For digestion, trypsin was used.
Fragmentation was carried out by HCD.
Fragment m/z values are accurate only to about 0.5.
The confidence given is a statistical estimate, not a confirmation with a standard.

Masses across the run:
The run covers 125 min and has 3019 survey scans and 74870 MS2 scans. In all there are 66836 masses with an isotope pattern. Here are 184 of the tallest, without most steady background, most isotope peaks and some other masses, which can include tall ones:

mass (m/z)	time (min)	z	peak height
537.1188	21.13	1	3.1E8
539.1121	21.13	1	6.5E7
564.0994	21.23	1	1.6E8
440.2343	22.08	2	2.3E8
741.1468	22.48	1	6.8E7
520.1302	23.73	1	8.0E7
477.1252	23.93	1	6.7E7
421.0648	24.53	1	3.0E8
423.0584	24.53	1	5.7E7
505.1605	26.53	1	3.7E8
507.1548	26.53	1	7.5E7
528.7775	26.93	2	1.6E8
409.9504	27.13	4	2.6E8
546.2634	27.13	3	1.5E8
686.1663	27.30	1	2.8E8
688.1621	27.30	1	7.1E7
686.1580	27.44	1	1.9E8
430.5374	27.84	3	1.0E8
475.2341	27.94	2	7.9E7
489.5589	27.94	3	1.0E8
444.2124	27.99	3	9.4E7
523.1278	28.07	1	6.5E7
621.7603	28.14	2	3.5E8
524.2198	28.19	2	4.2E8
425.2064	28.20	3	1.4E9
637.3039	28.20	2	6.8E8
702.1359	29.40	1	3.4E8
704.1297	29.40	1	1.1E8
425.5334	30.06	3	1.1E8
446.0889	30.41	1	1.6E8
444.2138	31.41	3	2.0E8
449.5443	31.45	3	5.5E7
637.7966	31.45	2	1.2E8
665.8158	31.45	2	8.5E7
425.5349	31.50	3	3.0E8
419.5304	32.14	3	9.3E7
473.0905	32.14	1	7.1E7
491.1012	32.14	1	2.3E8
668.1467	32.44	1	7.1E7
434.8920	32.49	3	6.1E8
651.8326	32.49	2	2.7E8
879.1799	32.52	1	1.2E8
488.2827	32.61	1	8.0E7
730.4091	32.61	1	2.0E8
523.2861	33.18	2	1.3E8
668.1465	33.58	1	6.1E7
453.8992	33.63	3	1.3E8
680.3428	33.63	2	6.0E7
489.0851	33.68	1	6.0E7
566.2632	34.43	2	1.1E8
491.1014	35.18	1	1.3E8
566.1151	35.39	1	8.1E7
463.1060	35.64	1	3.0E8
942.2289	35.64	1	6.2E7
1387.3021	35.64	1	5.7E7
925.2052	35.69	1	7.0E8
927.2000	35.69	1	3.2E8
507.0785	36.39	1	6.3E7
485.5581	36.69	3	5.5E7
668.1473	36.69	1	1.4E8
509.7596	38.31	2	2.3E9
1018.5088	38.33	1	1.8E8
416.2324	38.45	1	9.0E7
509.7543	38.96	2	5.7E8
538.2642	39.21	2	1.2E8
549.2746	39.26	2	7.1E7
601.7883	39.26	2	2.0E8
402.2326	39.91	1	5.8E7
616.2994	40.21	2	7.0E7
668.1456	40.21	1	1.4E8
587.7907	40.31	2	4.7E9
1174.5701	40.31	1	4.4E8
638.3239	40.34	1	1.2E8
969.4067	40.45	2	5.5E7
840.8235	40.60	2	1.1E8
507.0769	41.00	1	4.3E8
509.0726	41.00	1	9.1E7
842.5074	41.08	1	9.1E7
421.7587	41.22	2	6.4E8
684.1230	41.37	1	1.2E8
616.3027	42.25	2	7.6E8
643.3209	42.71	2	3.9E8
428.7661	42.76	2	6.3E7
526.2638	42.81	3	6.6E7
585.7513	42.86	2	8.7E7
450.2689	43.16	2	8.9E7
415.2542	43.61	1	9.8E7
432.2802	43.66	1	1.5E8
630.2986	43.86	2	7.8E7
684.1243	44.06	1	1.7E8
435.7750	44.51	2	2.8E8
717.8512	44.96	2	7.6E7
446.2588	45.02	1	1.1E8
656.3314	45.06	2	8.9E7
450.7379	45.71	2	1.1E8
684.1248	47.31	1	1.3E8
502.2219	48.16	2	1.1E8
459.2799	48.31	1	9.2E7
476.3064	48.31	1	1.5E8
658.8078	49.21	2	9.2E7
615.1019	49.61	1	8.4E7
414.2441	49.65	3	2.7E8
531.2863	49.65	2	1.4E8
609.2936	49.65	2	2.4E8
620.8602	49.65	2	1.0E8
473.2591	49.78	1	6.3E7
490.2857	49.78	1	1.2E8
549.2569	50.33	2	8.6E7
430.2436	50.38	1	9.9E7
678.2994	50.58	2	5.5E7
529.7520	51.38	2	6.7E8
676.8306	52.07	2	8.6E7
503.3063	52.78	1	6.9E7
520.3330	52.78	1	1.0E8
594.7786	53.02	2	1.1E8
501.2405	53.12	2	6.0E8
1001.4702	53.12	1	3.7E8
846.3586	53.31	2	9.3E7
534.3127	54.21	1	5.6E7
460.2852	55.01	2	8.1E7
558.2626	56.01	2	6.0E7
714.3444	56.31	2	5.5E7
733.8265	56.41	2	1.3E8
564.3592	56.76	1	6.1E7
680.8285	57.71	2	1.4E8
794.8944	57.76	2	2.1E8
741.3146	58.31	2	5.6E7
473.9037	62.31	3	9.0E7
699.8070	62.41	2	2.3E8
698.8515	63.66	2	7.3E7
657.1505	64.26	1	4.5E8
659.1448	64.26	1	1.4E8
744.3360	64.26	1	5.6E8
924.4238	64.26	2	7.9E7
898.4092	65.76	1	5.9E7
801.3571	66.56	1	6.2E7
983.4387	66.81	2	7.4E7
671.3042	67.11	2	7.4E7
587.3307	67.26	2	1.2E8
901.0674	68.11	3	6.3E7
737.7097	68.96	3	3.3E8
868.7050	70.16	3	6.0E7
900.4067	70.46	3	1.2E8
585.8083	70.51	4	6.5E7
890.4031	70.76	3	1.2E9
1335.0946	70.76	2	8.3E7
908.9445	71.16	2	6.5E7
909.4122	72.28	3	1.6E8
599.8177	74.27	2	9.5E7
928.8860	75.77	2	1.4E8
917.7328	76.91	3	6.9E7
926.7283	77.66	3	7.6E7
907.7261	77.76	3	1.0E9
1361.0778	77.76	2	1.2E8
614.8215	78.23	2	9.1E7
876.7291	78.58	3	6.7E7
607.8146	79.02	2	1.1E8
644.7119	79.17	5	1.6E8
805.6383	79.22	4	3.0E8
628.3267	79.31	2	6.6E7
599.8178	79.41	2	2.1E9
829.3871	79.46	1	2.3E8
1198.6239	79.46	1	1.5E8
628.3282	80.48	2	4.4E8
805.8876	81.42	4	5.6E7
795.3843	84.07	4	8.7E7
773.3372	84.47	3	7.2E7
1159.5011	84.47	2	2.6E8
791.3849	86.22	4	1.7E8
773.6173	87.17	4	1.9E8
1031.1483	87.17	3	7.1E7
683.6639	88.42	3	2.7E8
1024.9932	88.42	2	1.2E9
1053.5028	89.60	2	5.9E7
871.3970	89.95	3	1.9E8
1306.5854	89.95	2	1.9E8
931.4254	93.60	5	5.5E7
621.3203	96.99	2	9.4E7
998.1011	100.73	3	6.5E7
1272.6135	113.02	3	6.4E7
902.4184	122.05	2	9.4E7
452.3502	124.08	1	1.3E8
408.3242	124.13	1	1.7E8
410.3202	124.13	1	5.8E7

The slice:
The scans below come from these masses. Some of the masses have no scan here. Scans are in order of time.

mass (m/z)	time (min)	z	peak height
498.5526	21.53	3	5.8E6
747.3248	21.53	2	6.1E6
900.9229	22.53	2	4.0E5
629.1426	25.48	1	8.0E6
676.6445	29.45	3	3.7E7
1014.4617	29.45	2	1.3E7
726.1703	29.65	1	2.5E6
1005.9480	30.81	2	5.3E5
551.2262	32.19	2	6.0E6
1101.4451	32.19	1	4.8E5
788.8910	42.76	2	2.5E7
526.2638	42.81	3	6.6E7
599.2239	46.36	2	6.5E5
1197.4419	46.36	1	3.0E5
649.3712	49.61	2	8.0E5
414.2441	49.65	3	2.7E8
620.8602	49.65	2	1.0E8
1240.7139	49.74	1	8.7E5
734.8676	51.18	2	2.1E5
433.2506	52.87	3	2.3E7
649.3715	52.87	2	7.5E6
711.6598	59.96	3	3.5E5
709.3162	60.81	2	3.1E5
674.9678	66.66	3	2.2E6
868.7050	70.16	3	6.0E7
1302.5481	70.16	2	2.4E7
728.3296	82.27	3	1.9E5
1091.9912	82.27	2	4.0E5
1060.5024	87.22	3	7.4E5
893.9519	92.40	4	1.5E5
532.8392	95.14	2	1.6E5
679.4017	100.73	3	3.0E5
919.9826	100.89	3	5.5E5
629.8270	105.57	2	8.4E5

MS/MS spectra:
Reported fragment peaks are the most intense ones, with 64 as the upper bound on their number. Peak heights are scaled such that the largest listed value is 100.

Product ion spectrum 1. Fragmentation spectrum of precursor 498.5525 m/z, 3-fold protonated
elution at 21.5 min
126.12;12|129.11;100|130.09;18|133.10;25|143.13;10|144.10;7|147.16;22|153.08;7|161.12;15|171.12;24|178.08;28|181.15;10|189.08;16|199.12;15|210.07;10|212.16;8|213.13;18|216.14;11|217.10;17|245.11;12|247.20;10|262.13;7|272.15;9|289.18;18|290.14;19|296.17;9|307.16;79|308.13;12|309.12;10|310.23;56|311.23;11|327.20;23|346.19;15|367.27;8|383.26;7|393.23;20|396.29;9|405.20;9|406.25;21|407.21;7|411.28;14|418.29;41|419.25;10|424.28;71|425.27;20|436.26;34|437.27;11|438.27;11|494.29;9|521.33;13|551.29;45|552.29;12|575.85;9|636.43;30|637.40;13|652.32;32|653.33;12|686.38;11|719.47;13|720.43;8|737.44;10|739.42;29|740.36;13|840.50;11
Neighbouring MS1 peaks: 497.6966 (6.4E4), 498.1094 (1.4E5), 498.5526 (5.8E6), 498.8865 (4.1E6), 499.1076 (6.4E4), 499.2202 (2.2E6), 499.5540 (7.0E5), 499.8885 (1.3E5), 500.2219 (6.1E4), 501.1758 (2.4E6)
Explained peaks: 147.16 = y1 +K; 307.16 = y2 +C(cam); 436.26 = y3 +E; 551.29 = y4 +D; 652.32 = y5 +T; 739.42 = y6 +S; 840.50 = y7 +T; 217.10 = b2 +ES; 129.11 = y1-H2O; 289.18 = y2-H2O; 290.14 = y2-NH3; 199.12 = b2-H2O; 424.28 = b4-H2O; 737.44 = b7-H2O; 437.27 = y3 13C; 552.29 = y4 13C; 653.33 = y5 13C; 740.36 = y6 13C
Top candidate: ESKPPDTSTDEC(cam)K (confidence 99%)

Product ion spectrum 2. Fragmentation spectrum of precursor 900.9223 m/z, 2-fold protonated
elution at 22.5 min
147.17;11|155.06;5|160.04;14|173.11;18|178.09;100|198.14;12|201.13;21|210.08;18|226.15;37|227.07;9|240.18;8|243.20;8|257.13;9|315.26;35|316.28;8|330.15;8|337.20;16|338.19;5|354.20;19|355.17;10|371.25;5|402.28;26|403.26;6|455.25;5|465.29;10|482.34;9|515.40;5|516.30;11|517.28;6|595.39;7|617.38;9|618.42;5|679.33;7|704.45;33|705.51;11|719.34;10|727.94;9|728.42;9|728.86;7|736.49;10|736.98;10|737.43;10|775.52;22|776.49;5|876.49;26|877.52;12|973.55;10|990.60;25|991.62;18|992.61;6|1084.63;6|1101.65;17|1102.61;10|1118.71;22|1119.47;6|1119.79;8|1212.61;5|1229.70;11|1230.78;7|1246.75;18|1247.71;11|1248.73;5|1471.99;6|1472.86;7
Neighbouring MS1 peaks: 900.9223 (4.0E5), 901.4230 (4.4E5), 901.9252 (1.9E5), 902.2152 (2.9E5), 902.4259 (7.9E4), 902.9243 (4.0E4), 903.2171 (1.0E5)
Explained peaks: 147.17 = y1 +K; 315.26 = y3 +PA; 402.28 = y4 +S; 516.30 = y5 +N; 617.38 = y6 +T; 704.45 = y7 +S; 775.52 = y8 +A; 876.49 = y9 +T; 990.60 = y10 +N; 1118.71 = y11 +Q; 1246.75 = y12 +Q; 736.49 = y14^2 +PQ; 201.13 = b2 +AE; 330.15 = b3 +E; 973.55 = y10-NH3; 1101.65 = y11-NH3; 1229.70 = y12-NH3; 173.11 = a2; 403.26 = y4 13C; 705.51 = y7 13C; 776.49 = y8 13C; 877.52 = y9 13C; 991.62 = y10 13C; 1102.61 = y11-NH3 13C; 1230.78 = y12-NH3 13C; 1247.71 = y12 13C
Top candidate: AEEPQQQNTASTNSPAK (confidence 99%)

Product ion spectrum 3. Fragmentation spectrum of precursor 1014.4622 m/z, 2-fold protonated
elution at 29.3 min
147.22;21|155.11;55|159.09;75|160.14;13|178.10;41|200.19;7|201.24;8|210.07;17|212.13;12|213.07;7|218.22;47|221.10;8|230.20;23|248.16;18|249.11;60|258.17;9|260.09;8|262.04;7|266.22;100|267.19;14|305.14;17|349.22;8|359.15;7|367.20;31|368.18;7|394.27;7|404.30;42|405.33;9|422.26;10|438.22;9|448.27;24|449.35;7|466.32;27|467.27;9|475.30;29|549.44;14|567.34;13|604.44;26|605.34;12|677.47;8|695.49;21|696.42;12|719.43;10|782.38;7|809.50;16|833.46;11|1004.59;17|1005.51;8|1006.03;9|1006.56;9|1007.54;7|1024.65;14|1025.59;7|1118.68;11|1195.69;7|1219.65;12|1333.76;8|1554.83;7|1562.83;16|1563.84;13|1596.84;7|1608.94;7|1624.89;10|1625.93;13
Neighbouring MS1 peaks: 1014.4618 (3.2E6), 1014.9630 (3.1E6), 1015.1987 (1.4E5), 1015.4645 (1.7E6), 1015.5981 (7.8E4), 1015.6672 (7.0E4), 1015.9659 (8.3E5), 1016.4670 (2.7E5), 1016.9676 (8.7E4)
Explained peaks: 147.22 = y1 +K; 218.22 = y2 +A; 404.30 = y3 +W; 475.30 = y4 +A; 604.44 = y5 +E; 719.43 = y6 +D; 833.46 = y7 +N; 1004.59 = y9 +GN; 1118.68 = y10 +N; 1219.65 = y11 +T; 1333.76 = y12 +N; 1562.83 = y14 +TQ; 266.22 = b2 +HQ; 367.20 = b3 +T; 466.32 = b4 +V; 567.34 = b5 +T; 695.49 = b6 +Q; 809.50 = b7 +N; 1024.65 = b9 +TN; 1195.69 = b11 +GN; 1624.89 = b15; 200.19 = y2-H2O; 201.24 = y2-NH3; 248.16 = b2-H2O; 249.11 = b2-NH3; 349.22 = b3-H2O; 448.27 = b4-H2O; 549.44 = b5-H2O; 677.47 = b6-H2O; 1006.56 = b9-H2O; 1596.84 = a15; 159.09 = imm W; 368.18 = b3 13C; 405.33 = y3 13C; 467.27 = b4 13C; 605.34 = y5 13C; 696.42 = b6 13C; 1025.59 = b9 13C; 1563.84 = y14 13C
Top candidate: HQTVTQNTNGNNDEAWAK (confidence 99%)

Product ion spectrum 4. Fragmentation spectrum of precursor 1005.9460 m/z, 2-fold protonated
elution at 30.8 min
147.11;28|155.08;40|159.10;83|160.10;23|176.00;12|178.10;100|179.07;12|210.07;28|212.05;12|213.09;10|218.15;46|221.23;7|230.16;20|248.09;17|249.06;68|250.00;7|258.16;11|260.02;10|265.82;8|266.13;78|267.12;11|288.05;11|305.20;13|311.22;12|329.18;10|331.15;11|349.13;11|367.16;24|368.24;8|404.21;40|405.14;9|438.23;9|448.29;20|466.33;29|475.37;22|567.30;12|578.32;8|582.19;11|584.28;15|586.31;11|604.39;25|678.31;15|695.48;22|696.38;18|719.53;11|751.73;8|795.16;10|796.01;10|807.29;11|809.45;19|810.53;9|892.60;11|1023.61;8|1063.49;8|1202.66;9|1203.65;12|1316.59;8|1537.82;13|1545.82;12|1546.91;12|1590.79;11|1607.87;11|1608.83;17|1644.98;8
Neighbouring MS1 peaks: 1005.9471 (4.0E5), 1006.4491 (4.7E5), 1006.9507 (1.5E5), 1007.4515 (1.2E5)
Explained peaks: 147.11 = y1 +K; 218.15 = y2 +A; 404.21 = y3 +W; 475.37 = y4 +A; 604.39 = y5 +E; 1202.66 = y11; 1316.59 = y12 +N; 1545.82 = y14 +TQ; 266.13 = b2 +HQ; 367.16 = b3 +T; 466.33 = b4 +V; 567.30 = b5 +T; 809.45 = b7 +QN; 586.31 = y5-H2O; 248.09 = b2-H2O; 249.06 = b2-NH3; 349.13 = b3-H2O; 448.29 = b4-H2O; 678.31 = b6-NH3; 892.60 = b8-H2O; 1063.49 = b10-H2O; 438.23 = a4; 695.48 = b6 or b13-H2O^2; 159.10 = imm W; 368.24 = b3 13C; 405.14 = y3 13C; 810.53 = b7 13C; 1546.91 = y14 13C
Top candidate: HQTVTQNTNGN(-nh3)NDEAWAK (confidence 30%) / HQTVTQNTNGNN(-nh3)DEAWAK (confidence 30%) / HQTVTQNTN(-nh3)GNNDEAWAK (confidence 15%)

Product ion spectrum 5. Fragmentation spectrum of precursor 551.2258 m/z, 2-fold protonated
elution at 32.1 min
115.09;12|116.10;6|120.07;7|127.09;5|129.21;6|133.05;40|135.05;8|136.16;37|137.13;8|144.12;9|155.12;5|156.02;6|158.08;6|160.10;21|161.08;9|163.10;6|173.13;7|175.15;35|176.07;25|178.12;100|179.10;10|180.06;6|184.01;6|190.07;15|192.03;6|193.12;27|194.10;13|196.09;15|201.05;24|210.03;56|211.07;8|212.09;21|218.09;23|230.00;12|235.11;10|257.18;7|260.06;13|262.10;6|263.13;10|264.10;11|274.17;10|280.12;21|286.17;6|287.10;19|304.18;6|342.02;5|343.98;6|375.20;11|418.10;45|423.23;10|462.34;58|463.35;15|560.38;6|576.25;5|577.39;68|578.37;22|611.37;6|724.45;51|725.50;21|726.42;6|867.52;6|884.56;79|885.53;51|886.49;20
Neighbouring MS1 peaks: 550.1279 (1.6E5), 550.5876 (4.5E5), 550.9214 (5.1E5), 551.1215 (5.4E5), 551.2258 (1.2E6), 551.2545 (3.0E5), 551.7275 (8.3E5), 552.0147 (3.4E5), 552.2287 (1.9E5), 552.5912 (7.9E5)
Explained peaks: 175.15 = y1 +R; 274.17 = y2 +V; 375.20 = y3 +T; 462.34 = y4 +S; 577.39 = y5 +D; 724.45 = y6 +F; 884.56 = y7 +C(cam); 218.09 = b2 +GC(cam); 158.08 = y1-NH3; 257.18 = y2-NH3; 560.38 = y5-NH3; 867.52 = y7-NH3; 190.07 = a2; 120.07 = imm F; 463.35 = y4 13C; 578.37 = y5 13C; 725.50 = y6 13C; 885.53 = y7 13C
Top candidate: GC(cam)C(cam)FDSTVR (confidence 99%)

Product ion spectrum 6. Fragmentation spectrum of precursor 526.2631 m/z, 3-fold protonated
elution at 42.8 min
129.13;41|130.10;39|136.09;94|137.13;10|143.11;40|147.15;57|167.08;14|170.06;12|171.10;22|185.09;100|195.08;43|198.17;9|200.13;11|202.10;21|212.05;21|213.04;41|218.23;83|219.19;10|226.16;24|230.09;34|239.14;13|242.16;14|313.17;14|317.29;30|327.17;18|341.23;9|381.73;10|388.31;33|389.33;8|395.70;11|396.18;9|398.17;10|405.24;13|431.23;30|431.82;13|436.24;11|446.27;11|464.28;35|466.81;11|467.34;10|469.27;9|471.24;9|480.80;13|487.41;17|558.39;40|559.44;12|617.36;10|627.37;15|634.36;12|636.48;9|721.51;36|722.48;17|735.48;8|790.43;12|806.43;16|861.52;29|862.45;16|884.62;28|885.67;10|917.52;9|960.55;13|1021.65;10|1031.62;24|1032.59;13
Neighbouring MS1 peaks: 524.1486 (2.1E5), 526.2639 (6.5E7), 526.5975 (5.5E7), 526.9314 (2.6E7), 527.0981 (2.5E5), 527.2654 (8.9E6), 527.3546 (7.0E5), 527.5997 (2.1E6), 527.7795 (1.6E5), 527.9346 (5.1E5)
Explained peaks: 147.15 = y1 +K; 218.23 = y2 +A; 317.29 = y3 +V; 388.31 = y4 +A; 487.41 = y5 +V; 558.39 = y6 +A; 721.51 = y7 +Y; 884.62 = y8 +Y; 1021.65 = y9 +H; 230.09 = b2 +DN; 327.17 = b3 +P; 129.13 = y1-H2O; 202.10 = a2; 136.09 = imm Y; 389.33 = y4 13C; 559.44 = y6 13C; 722.48 = y7 13C; 885.67 = y8 13C
Top candidate: DNPQTHYYAVAVAK (confidence 99%)

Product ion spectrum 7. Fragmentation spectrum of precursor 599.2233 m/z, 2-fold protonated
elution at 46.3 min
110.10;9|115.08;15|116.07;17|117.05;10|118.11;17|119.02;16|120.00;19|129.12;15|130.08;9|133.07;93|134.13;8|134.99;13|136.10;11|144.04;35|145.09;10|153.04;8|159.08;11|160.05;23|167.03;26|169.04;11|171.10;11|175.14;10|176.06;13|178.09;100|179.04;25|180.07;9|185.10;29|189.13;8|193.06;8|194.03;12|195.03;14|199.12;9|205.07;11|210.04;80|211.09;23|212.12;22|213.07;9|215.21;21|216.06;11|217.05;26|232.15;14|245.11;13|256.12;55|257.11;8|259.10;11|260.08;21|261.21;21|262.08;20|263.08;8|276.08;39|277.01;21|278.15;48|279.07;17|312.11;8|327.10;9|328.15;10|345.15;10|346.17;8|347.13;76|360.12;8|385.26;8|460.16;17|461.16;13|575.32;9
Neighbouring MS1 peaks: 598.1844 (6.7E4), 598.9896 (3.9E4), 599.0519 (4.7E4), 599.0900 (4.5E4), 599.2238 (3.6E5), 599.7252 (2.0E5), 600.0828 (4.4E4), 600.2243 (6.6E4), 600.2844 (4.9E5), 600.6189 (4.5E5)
Explained peaks: 118.11 = y1 +V; 278.15 = y2 +C(cam); 276.08 = b2 +DC(cam); 347.13 = b3 +A; 460.16 = b4 +L; 575.32 = b5 +D; 260.08 = y2-H2O
Top candidate: DC(cam)ALDEDTC(cam)V (confidence 90%)

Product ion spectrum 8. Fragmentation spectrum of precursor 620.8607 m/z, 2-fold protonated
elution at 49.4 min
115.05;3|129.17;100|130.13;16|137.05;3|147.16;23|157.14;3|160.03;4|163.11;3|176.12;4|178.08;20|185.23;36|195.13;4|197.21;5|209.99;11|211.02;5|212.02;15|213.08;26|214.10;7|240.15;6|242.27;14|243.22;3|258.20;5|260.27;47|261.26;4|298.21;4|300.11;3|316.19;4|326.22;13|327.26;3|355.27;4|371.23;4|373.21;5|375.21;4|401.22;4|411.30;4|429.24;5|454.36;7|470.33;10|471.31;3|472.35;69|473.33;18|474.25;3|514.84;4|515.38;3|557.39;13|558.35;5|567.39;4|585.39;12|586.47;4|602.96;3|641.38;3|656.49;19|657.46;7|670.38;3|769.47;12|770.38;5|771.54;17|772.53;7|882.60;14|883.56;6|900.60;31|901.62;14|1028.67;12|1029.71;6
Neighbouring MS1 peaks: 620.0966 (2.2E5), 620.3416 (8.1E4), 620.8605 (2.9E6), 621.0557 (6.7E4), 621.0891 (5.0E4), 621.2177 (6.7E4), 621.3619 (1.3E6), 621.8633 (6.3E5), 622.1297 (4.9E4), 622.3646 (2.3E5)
Explained peaks: 147.16 = y1 +K; 260.27 = y2 +L; 375.21 = y3 +D; 472.35 = y4 +P; 656.49 = y6 +AL; 771.54 = y7 +D; 900.60 = y8 +E; 1028.67 = y9 +K; 514.84 = y9^2; 213.08 = b2 +VL; 470.33 = b4 +KE; 769.47 = b7 +DAL; 129.17 = y1-H2O; 242.27 = y2-H2O; 454.36 = y4-H2O; 882.60 = y8-H2O; 195.13 = b2-H2O; 185.23 = a2; 557.39 = a5; 585.39 = y5 or b5; 471.31 = b4 13C; 473.33 = y4 13C; 657.46 = y6 13C; 770.38 = b7 13C; 772.53 = y7 13C; 901.62 = y8 13C; 1029.71 = y9 13C
Top candidate: VLKEDALPDLK (confidence 99%)

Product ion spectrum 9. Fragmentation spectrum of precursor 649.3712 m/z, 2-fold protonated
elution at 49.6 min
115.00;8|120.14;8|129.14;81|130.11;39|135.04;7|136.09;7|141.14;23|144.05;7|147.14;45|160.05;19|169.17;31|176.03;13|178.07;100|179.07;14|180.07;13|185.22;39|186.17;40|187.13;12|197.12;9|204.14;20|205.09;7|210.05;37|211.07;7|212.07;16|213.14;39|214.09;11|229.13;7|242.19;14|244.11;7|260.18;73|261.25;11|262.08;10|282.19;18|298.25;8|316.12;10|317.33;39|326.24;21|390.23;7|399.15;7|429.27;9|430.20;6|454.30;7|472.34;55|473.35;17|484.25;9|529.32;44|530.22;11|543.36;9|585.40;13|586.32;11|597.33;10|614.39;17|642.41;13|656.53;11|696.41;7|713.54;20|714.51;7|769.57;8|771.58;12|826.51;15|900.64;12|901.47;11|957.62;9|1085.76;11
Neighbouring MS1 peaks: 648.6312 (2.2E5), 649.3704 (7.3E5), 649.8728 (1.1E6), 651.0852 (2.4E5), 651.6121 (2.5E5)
Explained peaks: 147.14 = y1 +K; 260.18 = y2 +L; 472.34 = y4 +PD; 585.40 = y5 +L; 656.53 = y6 +A; 771.58 = y7 +D; 957.62 = y8 +E(cam); 1085.76 = y9 +K; 543.36 = y9^2; 213.14 = b2 +VL; 642.41 = b5 +KE(cam)D; 713.54 = b6 +A; 826.51 = b7 +L; 129.14 = y1-H2O; 242.19 = y2-H2O; 454.30 = y4-H2O; 696.41 = b6-NH3; 185.22 = a2; 614.39 = a5; 473.35 = y4 13C; 714.51 = b6 13C
Top candidate: VLKE(cam)DALPDLK (confidence 35%) / VLK(cam)EDALPDLK (confidence 25%) / VLKED(cam)ALPDLK (confidence 10%)

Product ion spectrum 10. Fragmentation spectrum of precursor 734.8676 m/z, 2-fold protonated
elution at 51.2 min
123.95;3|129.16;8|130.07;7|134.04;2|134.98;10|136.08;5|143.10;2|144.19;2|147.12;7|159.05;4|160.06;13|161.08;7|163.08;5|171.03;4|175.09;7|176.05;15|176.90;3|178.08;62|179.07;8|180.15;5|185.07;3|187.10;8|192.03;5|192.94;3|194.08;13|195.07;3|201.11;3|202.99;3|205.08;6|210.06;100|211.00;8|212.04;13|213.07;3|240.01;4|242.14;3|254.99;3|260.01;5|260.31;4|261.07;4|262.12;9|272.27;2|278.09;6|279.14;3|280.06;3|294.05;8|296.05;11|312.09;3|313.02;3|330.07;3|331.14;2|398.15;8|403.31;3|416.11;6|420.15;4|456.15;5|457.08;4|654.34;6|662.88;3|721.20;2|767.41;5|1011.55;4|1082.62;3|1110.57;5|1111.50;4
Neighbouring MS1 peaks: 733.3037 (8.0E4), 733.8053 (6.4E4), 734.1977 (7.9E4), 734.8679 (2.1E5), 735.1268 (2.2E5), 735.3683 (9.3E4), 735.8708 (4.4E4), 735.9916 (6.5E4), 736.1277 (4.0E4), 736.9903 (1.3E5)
Explained peaks: 147.12 = y1 +K; 260.31 = y2 +L; 187.10 = b2 +DA; 654.34 = b6; 767.41 = b7 +I; 1011.55 = b9 +ED; 1110.57 = b10 +V; 129.16 = y1-H2O; 242.14 = y2-H2O; 159.05 = a2; 1111.50 = b10 13C
Top candidate: DASDQHIEDVVLK (confidence 90%)

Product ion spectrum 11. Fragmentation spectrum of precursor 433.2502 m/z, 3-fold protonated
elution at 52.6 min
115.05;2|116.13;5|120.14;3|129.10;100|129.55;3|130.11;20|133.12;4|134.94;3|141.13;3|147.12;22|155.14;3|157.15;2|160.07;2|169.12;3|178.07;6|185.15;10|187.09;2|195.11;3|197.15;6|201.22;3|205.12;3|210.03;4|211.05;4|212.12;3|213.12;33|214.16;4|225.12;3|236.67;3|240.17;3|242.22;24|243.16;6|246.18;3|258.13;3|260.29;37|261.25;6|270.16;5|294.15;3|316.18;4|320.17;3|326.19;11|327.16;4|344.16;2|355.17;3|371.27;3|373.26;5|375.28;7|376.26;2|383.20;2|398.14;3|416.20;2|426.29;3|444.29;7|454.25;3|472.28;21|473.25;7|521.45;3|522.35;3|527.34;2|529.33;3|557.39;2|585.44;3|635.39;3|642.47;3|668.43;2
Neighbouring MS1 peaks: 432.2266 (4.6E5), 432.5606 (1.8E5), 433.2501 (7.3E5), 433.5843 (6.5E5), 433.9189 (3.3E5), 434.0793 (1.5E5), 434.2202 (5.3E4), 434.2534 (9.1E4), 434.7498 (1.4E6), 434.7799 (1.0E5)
Relative to scan 8, this peptide measures about 57.02 Da heavier. Shared peaks include that scan's y1, y2, y3 and y4. Moved by the same mass: that scan's b2 to 270.16, b4 to 527.34.
Explained peaks: 147.12 = y1 +K; 260.29 = y2 +L; 375.28 = y3 +D; 472.28 = y4 +P; 585.44 = y5 +L; 157.15 = b1 +(cam)-V; 270.16 = b2 +L; 527.34 = b4 +KE; 129.10 = a1 or y1-H2O; 242.22 = a2 or y2-H2O; 376.26 = y3 13C; 473.25 = y4 13C
Top candidate: (cam)-VLKEDALPDLK (confidence 85%)

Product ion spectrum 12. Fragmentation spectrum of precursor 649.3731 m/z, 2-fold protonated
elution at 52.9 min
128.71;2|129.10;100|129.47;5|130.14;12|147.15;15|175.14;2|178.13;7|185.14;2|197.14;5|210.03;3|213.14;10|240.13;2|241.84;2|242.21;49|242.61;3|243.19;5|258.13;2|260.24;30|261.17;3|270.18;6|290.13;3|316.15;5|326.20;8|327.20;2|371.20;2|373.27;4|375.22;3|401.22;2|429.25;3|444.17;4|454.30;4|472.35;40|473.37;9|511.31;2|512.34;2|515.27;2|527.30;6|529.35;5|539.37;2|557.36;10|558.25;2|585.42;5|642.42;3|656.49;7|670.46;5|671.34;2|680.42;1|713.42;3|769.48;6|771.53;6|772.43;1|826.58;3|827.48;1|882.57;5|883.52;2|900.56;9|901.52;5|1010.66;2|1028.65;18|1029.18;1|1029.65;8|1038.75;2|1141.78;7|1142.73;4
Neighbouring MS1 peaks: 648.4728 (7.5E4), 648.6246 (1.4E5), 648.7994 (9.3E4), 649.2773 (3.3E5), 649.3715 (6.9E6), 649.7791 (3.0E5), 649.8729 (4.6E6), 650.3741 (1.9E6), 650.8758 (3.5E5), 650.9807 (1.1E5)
The same neutral mass as scan 11, in a different charge state and at about the same time. Recurring here: that scan's b2, b4, y1, y2, y3, y4 and y5.
Explained peaks: 147.15 = y1 +K; 260.24 = y2 +L; 375.22 = y3 +D; 472.35 = y4 +P; 585.42 = y5 +L; 656.49 = y6 +A; 771.53 = y7 +D; 900.56 = y8 +E; 1028.65 = y9 +K; 1141.78 = y10 +L; 270.18 = b2 +(cam)-VL; 527.30 = b4 +KE; 642.42 = b5 +D; 713.42 = b6 +A; 826.58 = b7 +L; 454.30 = y4-H2O; 882.57 = y8-H2O; 129.10 = a1; 242.21 = a2; 473.37 = y4 13C; 772.43 = y7 13C; 827.48 = b7 13C; 901.52 = y8 13C; 1142.73 = y10 13C
Top candidate: (cam)-VLKEDALPDLK (confidence 85%)

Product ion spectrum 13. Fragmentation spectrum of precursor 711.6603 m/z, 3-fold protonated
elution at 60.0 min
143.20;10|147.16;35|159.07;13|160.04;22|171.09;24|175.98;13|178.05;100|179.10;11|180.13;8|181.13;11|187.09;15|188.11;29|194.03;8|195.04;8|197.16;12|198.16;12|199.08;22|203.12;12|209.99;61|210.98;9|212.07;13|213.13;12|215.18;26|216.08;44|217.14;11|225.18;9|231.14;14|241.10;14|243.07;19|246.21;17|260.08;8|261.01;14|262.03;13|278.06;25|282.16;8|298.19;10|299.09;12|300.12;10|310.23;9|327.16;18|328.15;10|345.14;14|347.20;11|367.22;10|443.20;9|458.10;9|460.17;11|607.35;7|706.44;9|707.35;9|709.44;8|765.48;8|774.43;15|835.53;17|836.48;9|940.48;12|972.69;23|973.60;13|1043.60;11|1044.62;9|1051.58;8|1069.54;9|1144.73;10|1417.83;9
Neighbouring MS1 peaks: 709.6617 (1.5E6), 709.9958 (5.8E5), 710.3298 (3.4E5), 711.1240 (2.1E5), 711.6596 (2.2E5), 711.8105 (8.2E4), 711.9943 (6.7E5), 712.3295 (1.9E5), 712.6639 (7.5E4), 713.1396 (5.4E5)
Explained peaks: 147.16 = y1 +K; 246.21 = y2 +V; 347.20 = y3 +T; 607.35 = y5 +EM; 706.44 = y6 +V; 835.53 = y7 +E; 1043.60 = y9 +AH; 1144.73 = y10 +T; 1417.83 = y13 +GSE; 709.44 = y13^2; 216.08 = b2 +NT; 345.14 = b3 +E; 199.08 = b2-NH3; 327.16 = b3-H2O; 188.11 = a2; 836.48 = y7 13C; 1044.62 = y9 13C
Top candidate: NTELEEGSETAHEVEMTVK (confidence 99%)

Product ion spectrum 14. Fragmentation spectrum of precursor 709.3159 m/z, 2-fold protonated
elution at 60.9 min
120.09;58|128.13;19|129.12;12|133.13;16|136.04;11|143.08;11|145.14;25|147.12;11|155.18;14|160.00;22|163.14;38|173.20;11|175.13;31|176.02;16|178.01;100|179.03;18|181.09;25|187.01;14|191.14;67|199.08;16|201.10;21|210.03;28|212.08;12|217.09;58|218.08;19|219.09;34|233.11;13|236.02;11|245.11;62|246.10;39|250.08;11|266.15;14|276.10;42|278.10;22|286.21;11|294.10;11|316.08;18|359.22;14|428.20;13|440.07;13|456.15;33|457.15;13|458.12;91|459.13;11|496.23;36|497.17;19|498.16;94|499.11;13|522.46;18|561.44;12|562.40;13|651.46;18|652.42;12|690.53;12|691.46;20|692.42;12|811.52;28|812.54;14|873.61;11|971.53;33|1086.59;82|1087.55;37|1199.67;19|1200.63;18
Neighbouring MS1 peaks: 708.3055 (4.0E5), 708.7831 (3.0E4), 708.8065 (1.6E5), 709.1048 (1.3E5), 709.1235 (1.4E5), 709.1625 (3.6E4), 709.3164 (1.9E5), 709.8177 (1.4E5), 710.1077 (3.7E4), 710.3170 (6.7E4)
Explained peaks: 175.13 = y1 +R; 359.22 = y3 +IA; 522.46 = y4 +Y; 651.46 = y5 +E; 811.52 = y6 +C(cam); 971.53 = y7 +C(cam); 1086.59 = y8 +D; 1199.67 = y9 +L; 219.09 = b2 +AF; 201.10 = b2-H2O; 191.14 = a2; 120.09 = imm F; 136.04 = imm Y; 812.54 = y6 13C; 1087.55 = y8 13C; 1200.63 = y9 13C
Top candidate: AFLDC(cam)C(cam)EYIAR (confidence 99%)

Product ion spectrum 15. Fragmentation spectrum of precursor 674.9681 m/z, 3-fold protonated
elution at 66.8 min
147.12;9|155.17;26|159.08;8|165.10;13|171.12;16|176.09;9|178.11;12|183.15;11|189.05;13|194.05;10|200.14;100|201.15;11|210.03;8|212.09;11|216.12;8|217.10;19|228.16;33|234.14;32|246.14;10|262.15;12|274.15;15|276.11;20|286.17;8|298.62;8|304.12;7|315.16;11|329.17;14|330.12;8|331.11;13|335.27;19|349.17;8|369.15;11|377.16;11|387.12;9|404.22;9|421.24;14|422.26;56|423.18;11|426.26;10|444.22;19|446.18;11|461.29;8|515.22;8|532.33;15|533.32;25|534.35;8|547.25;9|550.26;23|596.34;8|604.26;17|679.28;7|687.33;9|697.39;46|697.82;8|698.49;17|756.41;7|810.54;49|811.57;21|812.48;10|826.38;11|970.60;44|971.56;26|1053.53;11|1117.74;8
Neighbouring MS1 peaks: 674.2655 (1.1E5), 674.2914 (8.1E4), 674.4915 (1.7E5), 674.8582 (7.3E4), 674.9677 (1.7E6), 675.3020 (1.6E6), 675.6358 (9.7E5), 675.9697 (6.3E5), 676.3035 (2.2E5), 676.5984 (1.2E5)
Explained peaks: 147.12 = y1 +K; 234.14 = y2 +S; 335.27 = y3 +T; 422.26 = y4 +S; 550.26 = y5 +Q; 697.39 = y6 +F; 349.17 = y6^2; 810.54 = y7 +L; 970.60 = y8 +C(cam); 228.16 = b2 +(cam)-AV; 329.17 = b3 +T; 444.22 = b4 +D; 604.26 = b5 +C(cam); 1053.53 = b9; 216.12 = y2-H2O; 217.10 = y2-NH3; 404.22 = y4-H2O; 532.33 = y5-H2O; 533.32 = y5-NH3; 679.28 = y6-H2O; 426.26 = b4-H2O; 687.33 = b6-H2O; 200.14 = a2; 423.18 = y4 13C; 534.35 = y5-NH3 13C; 811.57 = y7 13C; 971.56 = y8 13C
Top candidate: (cam)-AVTDC(cam)TSNFC(cam)LFQSTSK (confidence 70%)

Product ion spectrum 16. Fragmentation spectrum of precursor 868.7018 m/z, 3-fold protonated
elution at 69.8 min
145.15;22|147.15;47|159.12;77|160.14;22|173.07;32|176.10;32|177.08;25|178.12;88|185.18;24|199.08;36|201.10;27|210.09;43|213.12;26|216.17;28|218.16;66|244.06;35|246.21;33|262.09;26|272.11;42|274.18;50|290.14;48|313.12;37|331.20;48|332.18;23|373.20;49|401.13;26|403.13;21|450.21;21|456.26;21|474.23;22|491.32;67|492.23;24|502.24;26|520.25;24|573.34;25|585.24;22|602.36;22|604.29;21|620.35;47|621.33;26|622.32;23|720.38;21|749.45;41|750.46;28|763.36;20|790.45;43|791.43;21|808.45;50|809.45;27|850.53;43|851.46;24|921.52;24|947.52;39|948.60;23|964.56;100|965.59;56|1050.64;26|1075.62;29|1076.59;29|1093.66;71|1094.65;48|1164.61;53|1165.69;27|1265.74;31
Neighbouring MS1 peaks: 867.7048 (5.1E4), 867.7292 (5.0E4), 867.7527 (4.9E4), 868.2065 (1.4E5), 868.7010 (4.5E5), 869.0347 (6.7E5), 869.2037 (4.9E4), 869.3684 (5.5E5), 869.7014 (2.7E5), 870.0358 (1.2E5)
Explained peaks: 147.15 = y1 +K; 218.16 = y2 +A; 491.32 = y4 +C(cam)I; 620.35 = y5 +E; 749.45 = y6 +E; 850.53 = y7 +T; 964.56 = y8 +N; 1093.66 = y9 +E; 1164.61 = y10 +A; 1265.74 = y11 +T; 274.18 = b2 +WS; 808.45 = b8; 921.52 = b9 +I; 1050.64 = b10 +E; 201.10 = y2-NH3; 602.36 = y5-H2O; 1075.62 = y9-H2O; 246.21 = a2; 331.20 = b3 or y3; 159.12 = imm W; 492.23 = y4 13C; 621.33 = y5 13C; 809.45 = b8 13C; 851.46 = y7 13C; 965.59 = y8 13C; 1094.65 = y9 13C; 1165.69 = y10 13C
Top candidate: WSGFSDGAIEC(cam)ETAENTEEC(cam)IAK (confidence 99%)

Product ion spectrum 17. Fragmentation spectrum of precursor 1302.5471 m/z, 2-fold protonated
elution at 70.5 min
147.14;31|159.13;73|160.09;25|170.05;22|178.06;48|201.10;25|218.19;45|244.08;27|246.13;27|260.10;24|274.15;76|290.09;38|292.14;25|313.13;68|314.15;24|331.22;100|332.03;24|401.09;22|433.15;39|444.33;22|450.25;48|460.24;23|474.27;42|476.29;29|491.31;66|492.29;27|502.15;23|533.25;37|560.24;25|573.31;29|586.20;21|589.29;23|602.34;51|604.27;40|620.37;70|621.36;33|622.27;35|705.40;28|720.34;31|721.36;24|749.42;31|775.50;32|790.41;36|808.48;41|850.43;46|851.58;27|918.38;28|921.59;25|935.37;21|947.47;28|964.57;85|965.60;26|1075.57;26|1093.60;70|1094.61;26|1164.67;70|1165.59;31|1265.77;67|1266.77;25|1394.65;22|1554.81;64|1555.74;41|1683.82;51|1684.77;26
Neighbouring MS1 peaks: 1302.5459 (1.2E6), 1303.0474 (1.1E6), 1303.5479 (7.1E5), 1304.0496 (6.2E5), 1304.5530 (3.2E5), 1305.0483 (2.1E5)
The same neutral mass as scan 16, in a different charge state. Shared peaks include scan 16's y4, y5, y6, y7, y8, y9, y10 and y11.
Explained peaks: 147.14 = y1 +K; 218.19 = y2 +A; 491.31 = y4 +C(cam)I; 620.37 = y5 +E; 749.42 = y6 +E; 850.43 = y7 +T; 964.57 = y8 +N; 1093.60 = y9 +E; 1164.67 = y10 +A; 1265.77 = y11 +T; 1394.65 = y12 +E; 1554.81 = y13 +C(cam); 1683.82 = y14 +E; 274.15 = b2 +WS; 808.48 = b8; 921.59 = b9 +I; 201.10 = y2-NH3; 947.47 = y8-NH3; 1075.57 = y9-H2O; 460.24 = b4-H2O; 790.41 = b8-H2O; 246.13 = a2; 313.13 = b3-H2O or y3-H2O; 331.22 = b3 or y3; 492.29 = y4 13C; 621.36 = y5 13C; 851.58 = y7 13C; 965.60 = y8 13C; 1094.61 = y9 13C; 1165.59 = y10 13C; 1266.77 = y11 13C; 1555.74 = y13 13C; 1684.77 = y14 13C
Top candidate: WSGFSDGAIEC(cam)ETAENTEEC(cam)IAK (confidence 99%)

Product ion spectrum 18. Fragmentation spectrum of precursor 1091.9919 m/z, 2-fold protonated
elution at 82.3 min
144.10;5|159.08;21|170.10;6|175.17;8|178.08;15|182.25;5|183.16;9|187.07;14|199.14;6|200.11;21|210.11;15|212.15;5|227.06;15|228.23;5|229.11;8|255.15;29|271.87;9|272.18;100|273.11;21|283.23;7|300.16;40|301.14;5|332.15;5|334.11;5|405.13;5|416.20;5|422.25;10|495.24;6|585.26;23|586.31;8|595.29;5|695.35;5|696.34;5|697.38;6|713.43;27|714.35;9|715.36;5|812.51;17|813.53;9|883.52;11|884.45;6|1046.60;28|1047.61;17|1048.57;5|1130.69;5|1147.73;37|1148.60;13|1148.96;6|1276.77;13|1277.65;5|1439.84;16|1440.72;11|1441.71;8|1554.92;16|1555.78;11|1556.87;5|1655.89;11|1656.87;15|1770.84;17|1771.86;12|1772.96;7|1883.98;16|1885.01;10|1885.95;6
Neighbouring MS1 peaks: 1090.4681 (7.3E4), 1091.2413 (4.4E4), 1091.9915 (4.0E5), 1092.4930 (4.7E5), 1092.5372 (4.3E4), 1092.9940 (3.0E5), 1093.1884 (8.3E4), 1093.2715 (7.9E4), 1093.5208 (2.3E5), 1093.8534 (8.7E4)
Explained peaks: 175.17 = y1 +R; 422.25 = y3 +SC(cam); 585.26 = y4 +Y; 713.43 = y5 +Q; 812.51 = y6 +V; 883.52 = y7 +A; 1046.60 = y8 +Y; 1147.73 = y9 +T; 1276.77 = y10 +E; 1439.84 = y11 +Y; 1554.92 = y12 +D; 1655.89 = y13 +T; 1770.84 = y14 +D; 1883.98 = y15 +I; 300.16 = b2 +WI; 695.35 = y5-H2O; 696.34 = y5-NH3; 1130.69 = y9-NH3; 283.23 = b2-NH3; 272.18 = a2; 586.31 = y4 13C; 714.35 = y5 13C; 813.53 = y6 13C; 884.45 = y7 13C; 1047.61 = y8 13C; 1148.60 = y9 13C; 1277.65 = y10 13C; 1440.72 = y11 13C; 1555.78 = y12 13C; 1656.87 = y13 13C; 1771.86 = y14 13C; 1885.01 = y15 13C
Top candidate: WIIDTDYETYAVQYSC(cam)R (confidence 99%)

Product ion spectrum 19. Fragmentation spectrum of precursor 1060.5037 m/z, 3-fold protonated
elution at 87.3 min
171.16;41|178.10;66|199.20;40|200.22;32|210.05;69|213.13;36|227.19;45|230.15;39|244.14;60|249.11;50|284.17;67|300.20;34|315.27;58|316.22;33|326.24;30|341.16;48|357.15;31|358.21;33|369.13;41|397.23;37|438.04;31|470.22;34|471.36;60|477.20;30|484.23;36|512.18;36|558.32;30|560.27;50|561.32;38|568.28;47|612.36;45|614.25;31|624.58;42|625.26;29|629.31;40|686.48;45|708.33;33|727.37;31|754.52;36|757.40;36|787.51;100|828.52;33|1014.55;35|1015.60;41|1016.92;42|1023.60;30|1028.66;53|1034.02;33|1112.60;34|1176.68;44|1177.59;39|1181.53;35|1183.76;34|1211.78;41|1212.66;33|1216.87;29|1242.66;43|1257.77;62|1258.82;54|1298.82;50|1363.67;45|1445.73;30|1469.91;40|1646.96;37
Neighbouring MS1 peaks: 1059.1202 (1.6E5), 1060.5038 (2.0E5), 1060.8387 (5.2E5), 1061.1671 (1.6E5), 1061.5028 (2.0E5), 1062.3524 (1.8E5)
Explained peaks: 477.20 = y5; 624.58 = y6 +M(ox); 1176.68 = y11; 244.14 = b2 +KD; 341.16 = b3 +P; 171.16 = b3^2; 470.22 = b4 +E; 787.51 = b7 +GLF; 1028.66 = b9 +LQ; 1257.77 = b11 +DN; 1469.91 = b13 +IV; 1181.53 = b21^2; 1177.59 = y11 13C; 1258.82 = b11 13C
Top candidate: KDPEGLFLQDNIVAEFSVDENGHM(ox)SATAK as its M+1 isotope (confidence 30%)

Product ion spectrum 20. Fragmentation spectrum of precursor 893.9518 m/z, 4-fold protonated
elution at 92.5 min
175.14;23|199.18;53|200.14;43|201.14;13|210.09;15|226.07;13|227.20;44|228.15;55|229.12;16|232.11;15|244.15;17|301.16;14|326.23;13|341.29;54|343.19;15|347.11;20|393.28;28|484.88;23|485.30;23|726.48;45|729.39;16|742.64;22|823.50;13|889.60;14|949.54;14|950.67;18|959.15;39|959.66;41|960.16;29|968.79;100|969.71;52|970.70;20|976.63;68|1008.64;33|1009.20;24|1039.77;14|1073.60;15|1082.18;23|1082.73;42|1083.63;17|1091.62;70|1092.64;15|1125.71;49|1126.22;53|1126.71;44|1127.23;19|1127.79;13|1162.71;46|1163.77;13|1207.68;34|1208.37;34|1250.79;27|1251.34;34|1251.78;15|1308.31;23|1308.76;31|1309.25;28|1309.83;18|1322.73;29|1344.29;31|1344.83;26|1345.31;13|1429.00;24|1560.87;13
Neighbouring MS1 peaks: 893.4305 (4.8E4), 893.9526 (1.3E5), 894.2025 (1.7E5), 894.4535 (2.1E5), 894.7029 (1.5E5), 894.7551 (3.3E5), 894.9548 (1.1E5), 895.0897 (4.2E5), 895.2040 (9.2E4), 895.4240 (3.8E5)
Explained peaks: 175.14 = y1 +R; 742.64 = y6; 968.79 = y8 +PE; 484.88 = y8^2; 1039.77 = y9 +A; 959.15 = y17^2; 1008.64 = y18^2 +V; 1082.18 = y19^2 +F; 1125.71 = y20^2 +S; 1250.79 = y22^2 +SY; 1308.31 = y23^2 +D; 227.20 = b2 +LL; 341.29 = b3 +N; 199.18 = a2; 950.67 = y8-H2O or y17-NH3^2; 1073.60 = b10 or b19^2; 889.60 = precursor-H2O^4; 969.71 = y8 13C
Top candidate: LLNLDGTC(cam)ADSYSFVFARDPSGFAPEVQKIVR (confidence 90%)

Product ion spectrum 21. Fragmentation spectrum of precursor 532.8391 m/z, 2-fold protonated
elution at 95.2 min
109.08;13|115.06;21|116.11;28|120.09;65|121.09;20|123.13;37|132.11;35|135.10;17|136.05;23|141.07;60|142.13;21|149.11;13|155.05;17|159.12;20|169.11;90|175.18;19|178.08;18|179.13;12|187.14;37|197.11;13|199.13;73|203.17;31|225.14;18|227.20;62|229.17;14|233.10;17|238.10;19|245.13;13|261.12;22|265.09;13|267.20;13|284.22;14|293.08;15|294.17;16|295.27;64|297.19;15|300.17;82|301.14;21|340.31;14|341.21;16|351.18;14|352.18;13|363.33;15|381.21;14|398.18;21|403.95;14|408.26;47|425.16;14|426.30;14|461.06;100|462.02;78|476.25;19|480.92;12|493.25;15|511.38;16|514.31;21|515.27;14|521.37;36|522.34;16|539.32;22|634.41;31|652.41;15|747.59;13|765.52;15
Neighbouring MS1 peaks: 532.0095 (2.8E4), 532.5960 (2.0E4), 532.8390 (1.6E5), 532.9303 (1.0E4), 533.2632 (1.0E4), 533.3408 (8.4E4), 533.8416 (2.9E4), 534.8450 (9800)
Explained peaks: 132.11 = y1 +L; 203.17 = y2 +A; 300.17 = y3 +P; 514.31 = y5 +TL; 227.20 = b2 +IL; 340.31 = b3 +L; 652.41 = b7; 765.52 = b8 +L; 634.41 = b7-H2O; 199.13 = a2
Top candidate: ILLGPGTLPAL (confidence 99%)

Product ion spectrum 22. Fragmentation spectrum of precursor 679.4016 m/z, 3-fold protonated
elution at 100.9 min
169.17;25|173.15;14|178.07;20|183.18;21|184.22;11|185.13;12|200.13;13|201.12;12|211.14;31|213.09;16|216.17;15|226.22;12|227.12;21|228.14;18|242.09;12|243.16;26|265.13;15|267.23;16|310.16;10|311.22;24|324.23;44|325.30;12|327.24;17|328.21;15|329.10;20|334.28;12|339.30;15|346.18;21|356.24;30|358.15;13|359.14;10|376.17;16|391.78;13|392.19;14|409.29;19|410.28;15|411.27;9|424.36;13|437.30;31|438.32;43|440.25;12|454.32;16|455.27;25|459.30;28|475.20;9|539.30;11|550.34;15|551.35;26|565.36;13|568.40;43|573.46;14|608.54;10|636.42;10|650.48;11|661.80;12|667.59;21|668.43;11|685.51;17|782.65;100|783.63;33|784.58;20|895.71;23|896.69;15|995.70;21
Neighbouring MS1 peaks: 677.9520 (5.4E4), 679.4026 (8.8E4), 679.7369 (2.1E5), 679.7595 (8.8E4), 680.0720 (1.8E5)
Explained peaks: 346.18 = y3 +QAK; 459.30 = y4 +L; 685.51 = y6 +LL; 782.65 = y7 +P; 391.78 = y7^2; 895.71 = y8 +L; 243.16 = b2 +QN; 356.24 = b3 +L; 455.27 = b4 +V; 568.40 = b5 +L; 437.30 = b4-H2O; 438.32 = b4-NH3; 550.34 = b5-H2O; 551.35 = b5-NH3; 650.48 = b6-NH3; 783.63 = y7 13C; 896.69 = y8 13C
Top candidate: QNLVLVC(cam)SQVLPLLLQAK (confidence 99%)

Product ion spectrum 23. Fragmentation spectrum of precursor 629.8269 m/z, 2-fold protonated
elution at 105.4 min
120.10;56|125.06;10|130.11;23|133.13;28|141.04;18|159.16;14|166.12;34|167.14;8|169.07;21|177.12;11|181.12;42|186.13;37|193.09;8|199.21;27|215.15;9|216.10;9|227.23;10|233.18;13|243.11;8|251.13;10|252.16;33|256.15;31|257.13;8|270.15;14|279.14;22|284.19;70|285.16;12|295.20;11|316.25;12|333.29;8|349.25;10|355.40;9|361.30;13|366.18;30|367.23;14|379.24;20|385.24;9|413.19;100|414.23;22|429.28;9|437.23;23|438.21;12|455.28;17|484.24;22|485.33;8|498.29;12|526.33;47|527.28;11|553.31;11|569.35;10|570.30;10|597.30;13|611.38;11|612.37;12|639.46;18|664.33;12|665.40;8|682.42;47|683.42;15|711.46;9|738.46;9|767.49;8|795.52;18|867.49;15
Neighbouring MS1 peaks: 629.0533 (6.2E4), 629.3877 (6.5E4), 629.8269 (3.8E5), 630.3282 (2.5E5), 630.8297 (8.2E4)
Explained peaks: 166.12 = y1 +F; 279.14 = y2 +I; 186.13 = b2 +AN; 455.28 = b5 +PTA; 738.46 = b7 +PW; 867.49 = b8 +E; 169.07 = b2-NH3; 366.18 = b4-H2O; 437.23 = b5-H2O; 120.10 = imm F; 159.16 = imm W
Top candidate: ANPTAPWELIF (confidence 99%)

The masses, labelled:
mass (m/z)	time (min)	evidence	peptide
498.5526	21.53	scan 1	ESKPPDTSTDEC(cam)K
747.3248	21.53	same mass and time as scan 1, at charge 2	ESKPPDTSTDEC(cam)K
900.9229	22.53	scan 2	AEEPQQQNTASTNSPAK
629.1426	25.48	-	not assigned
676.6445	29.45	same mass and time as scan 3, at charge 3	HQTVTQNTNGNNDEAWAK
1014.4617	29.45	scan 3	HQTVTQNTNGNNDEAWAK
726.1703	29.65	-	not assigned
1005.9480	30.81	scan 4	HQTVTQNTNGN(-nh3)NDEAWAK (only a guess)
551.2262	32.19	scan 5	GC(cam)C(cam)FDSTVR
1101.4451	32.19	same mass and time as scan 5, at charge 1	GC(cam)C(cam)FDSTVR
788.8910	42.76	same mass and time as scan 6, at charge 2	DNPQTHYYAVAVAK
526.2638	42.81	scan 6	DNPQTHYYAVAVAK
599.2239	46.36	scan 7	DC(cam)ALDEDTC(cam)V
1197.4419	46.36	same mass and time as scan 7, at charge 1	DC(cam)ALDEDTC(cam)V
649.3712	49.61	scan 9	VLKE(cam)DALPDLK (only a guess)
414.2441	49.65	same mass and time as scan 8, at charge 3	VLKEDALPDLK
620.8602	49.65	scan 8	VLKEDALPDLK
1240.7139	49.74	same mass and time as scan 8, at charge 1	VLKEDALPDLK
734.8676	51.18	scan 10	DASDQHIEDVVLK
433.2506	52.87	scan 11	(cam)-VLKEDALPDLK
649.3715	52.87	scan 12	(cam)-VLKEDALPDLK
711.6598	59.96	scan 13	NTELEEGSETAHEVEMTVK
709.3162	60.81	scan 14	AFLDC(cam)C(cam)EYIAR
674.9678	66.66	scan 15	(cam)-AVTDC(cam)TSNFC(cam)LFQSTSK (uncertain)
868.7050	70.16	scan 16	WSGFSDGAIEC(cam)ETAENTEEC(cam)IAK
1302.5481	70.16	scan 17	WSGFSDGAIEC(cam)ETAENTEEC(cam)IAK
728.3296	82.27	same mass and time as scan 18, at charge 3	WIIDTDYETYAVQYSC(cam)R
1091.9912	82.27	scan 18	WIIDTDYETYAVQYSC(cam)R
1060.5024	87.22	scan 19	KDPEGLFLQDNIVAEFSVDENGHM(ox)SATAK as its M+1 isotope (only a guess)
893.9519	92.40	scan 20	LLNLDGTC(cam)ADSYSFVFARDPSGFAPEVQKIVR
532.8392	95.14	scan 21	ILLGPGTLPAL
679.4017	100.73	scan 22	QNLVLVC(cam)SQVLPLLLQAK
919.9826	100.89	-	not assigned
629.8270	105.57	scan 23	ANPTAPWELIF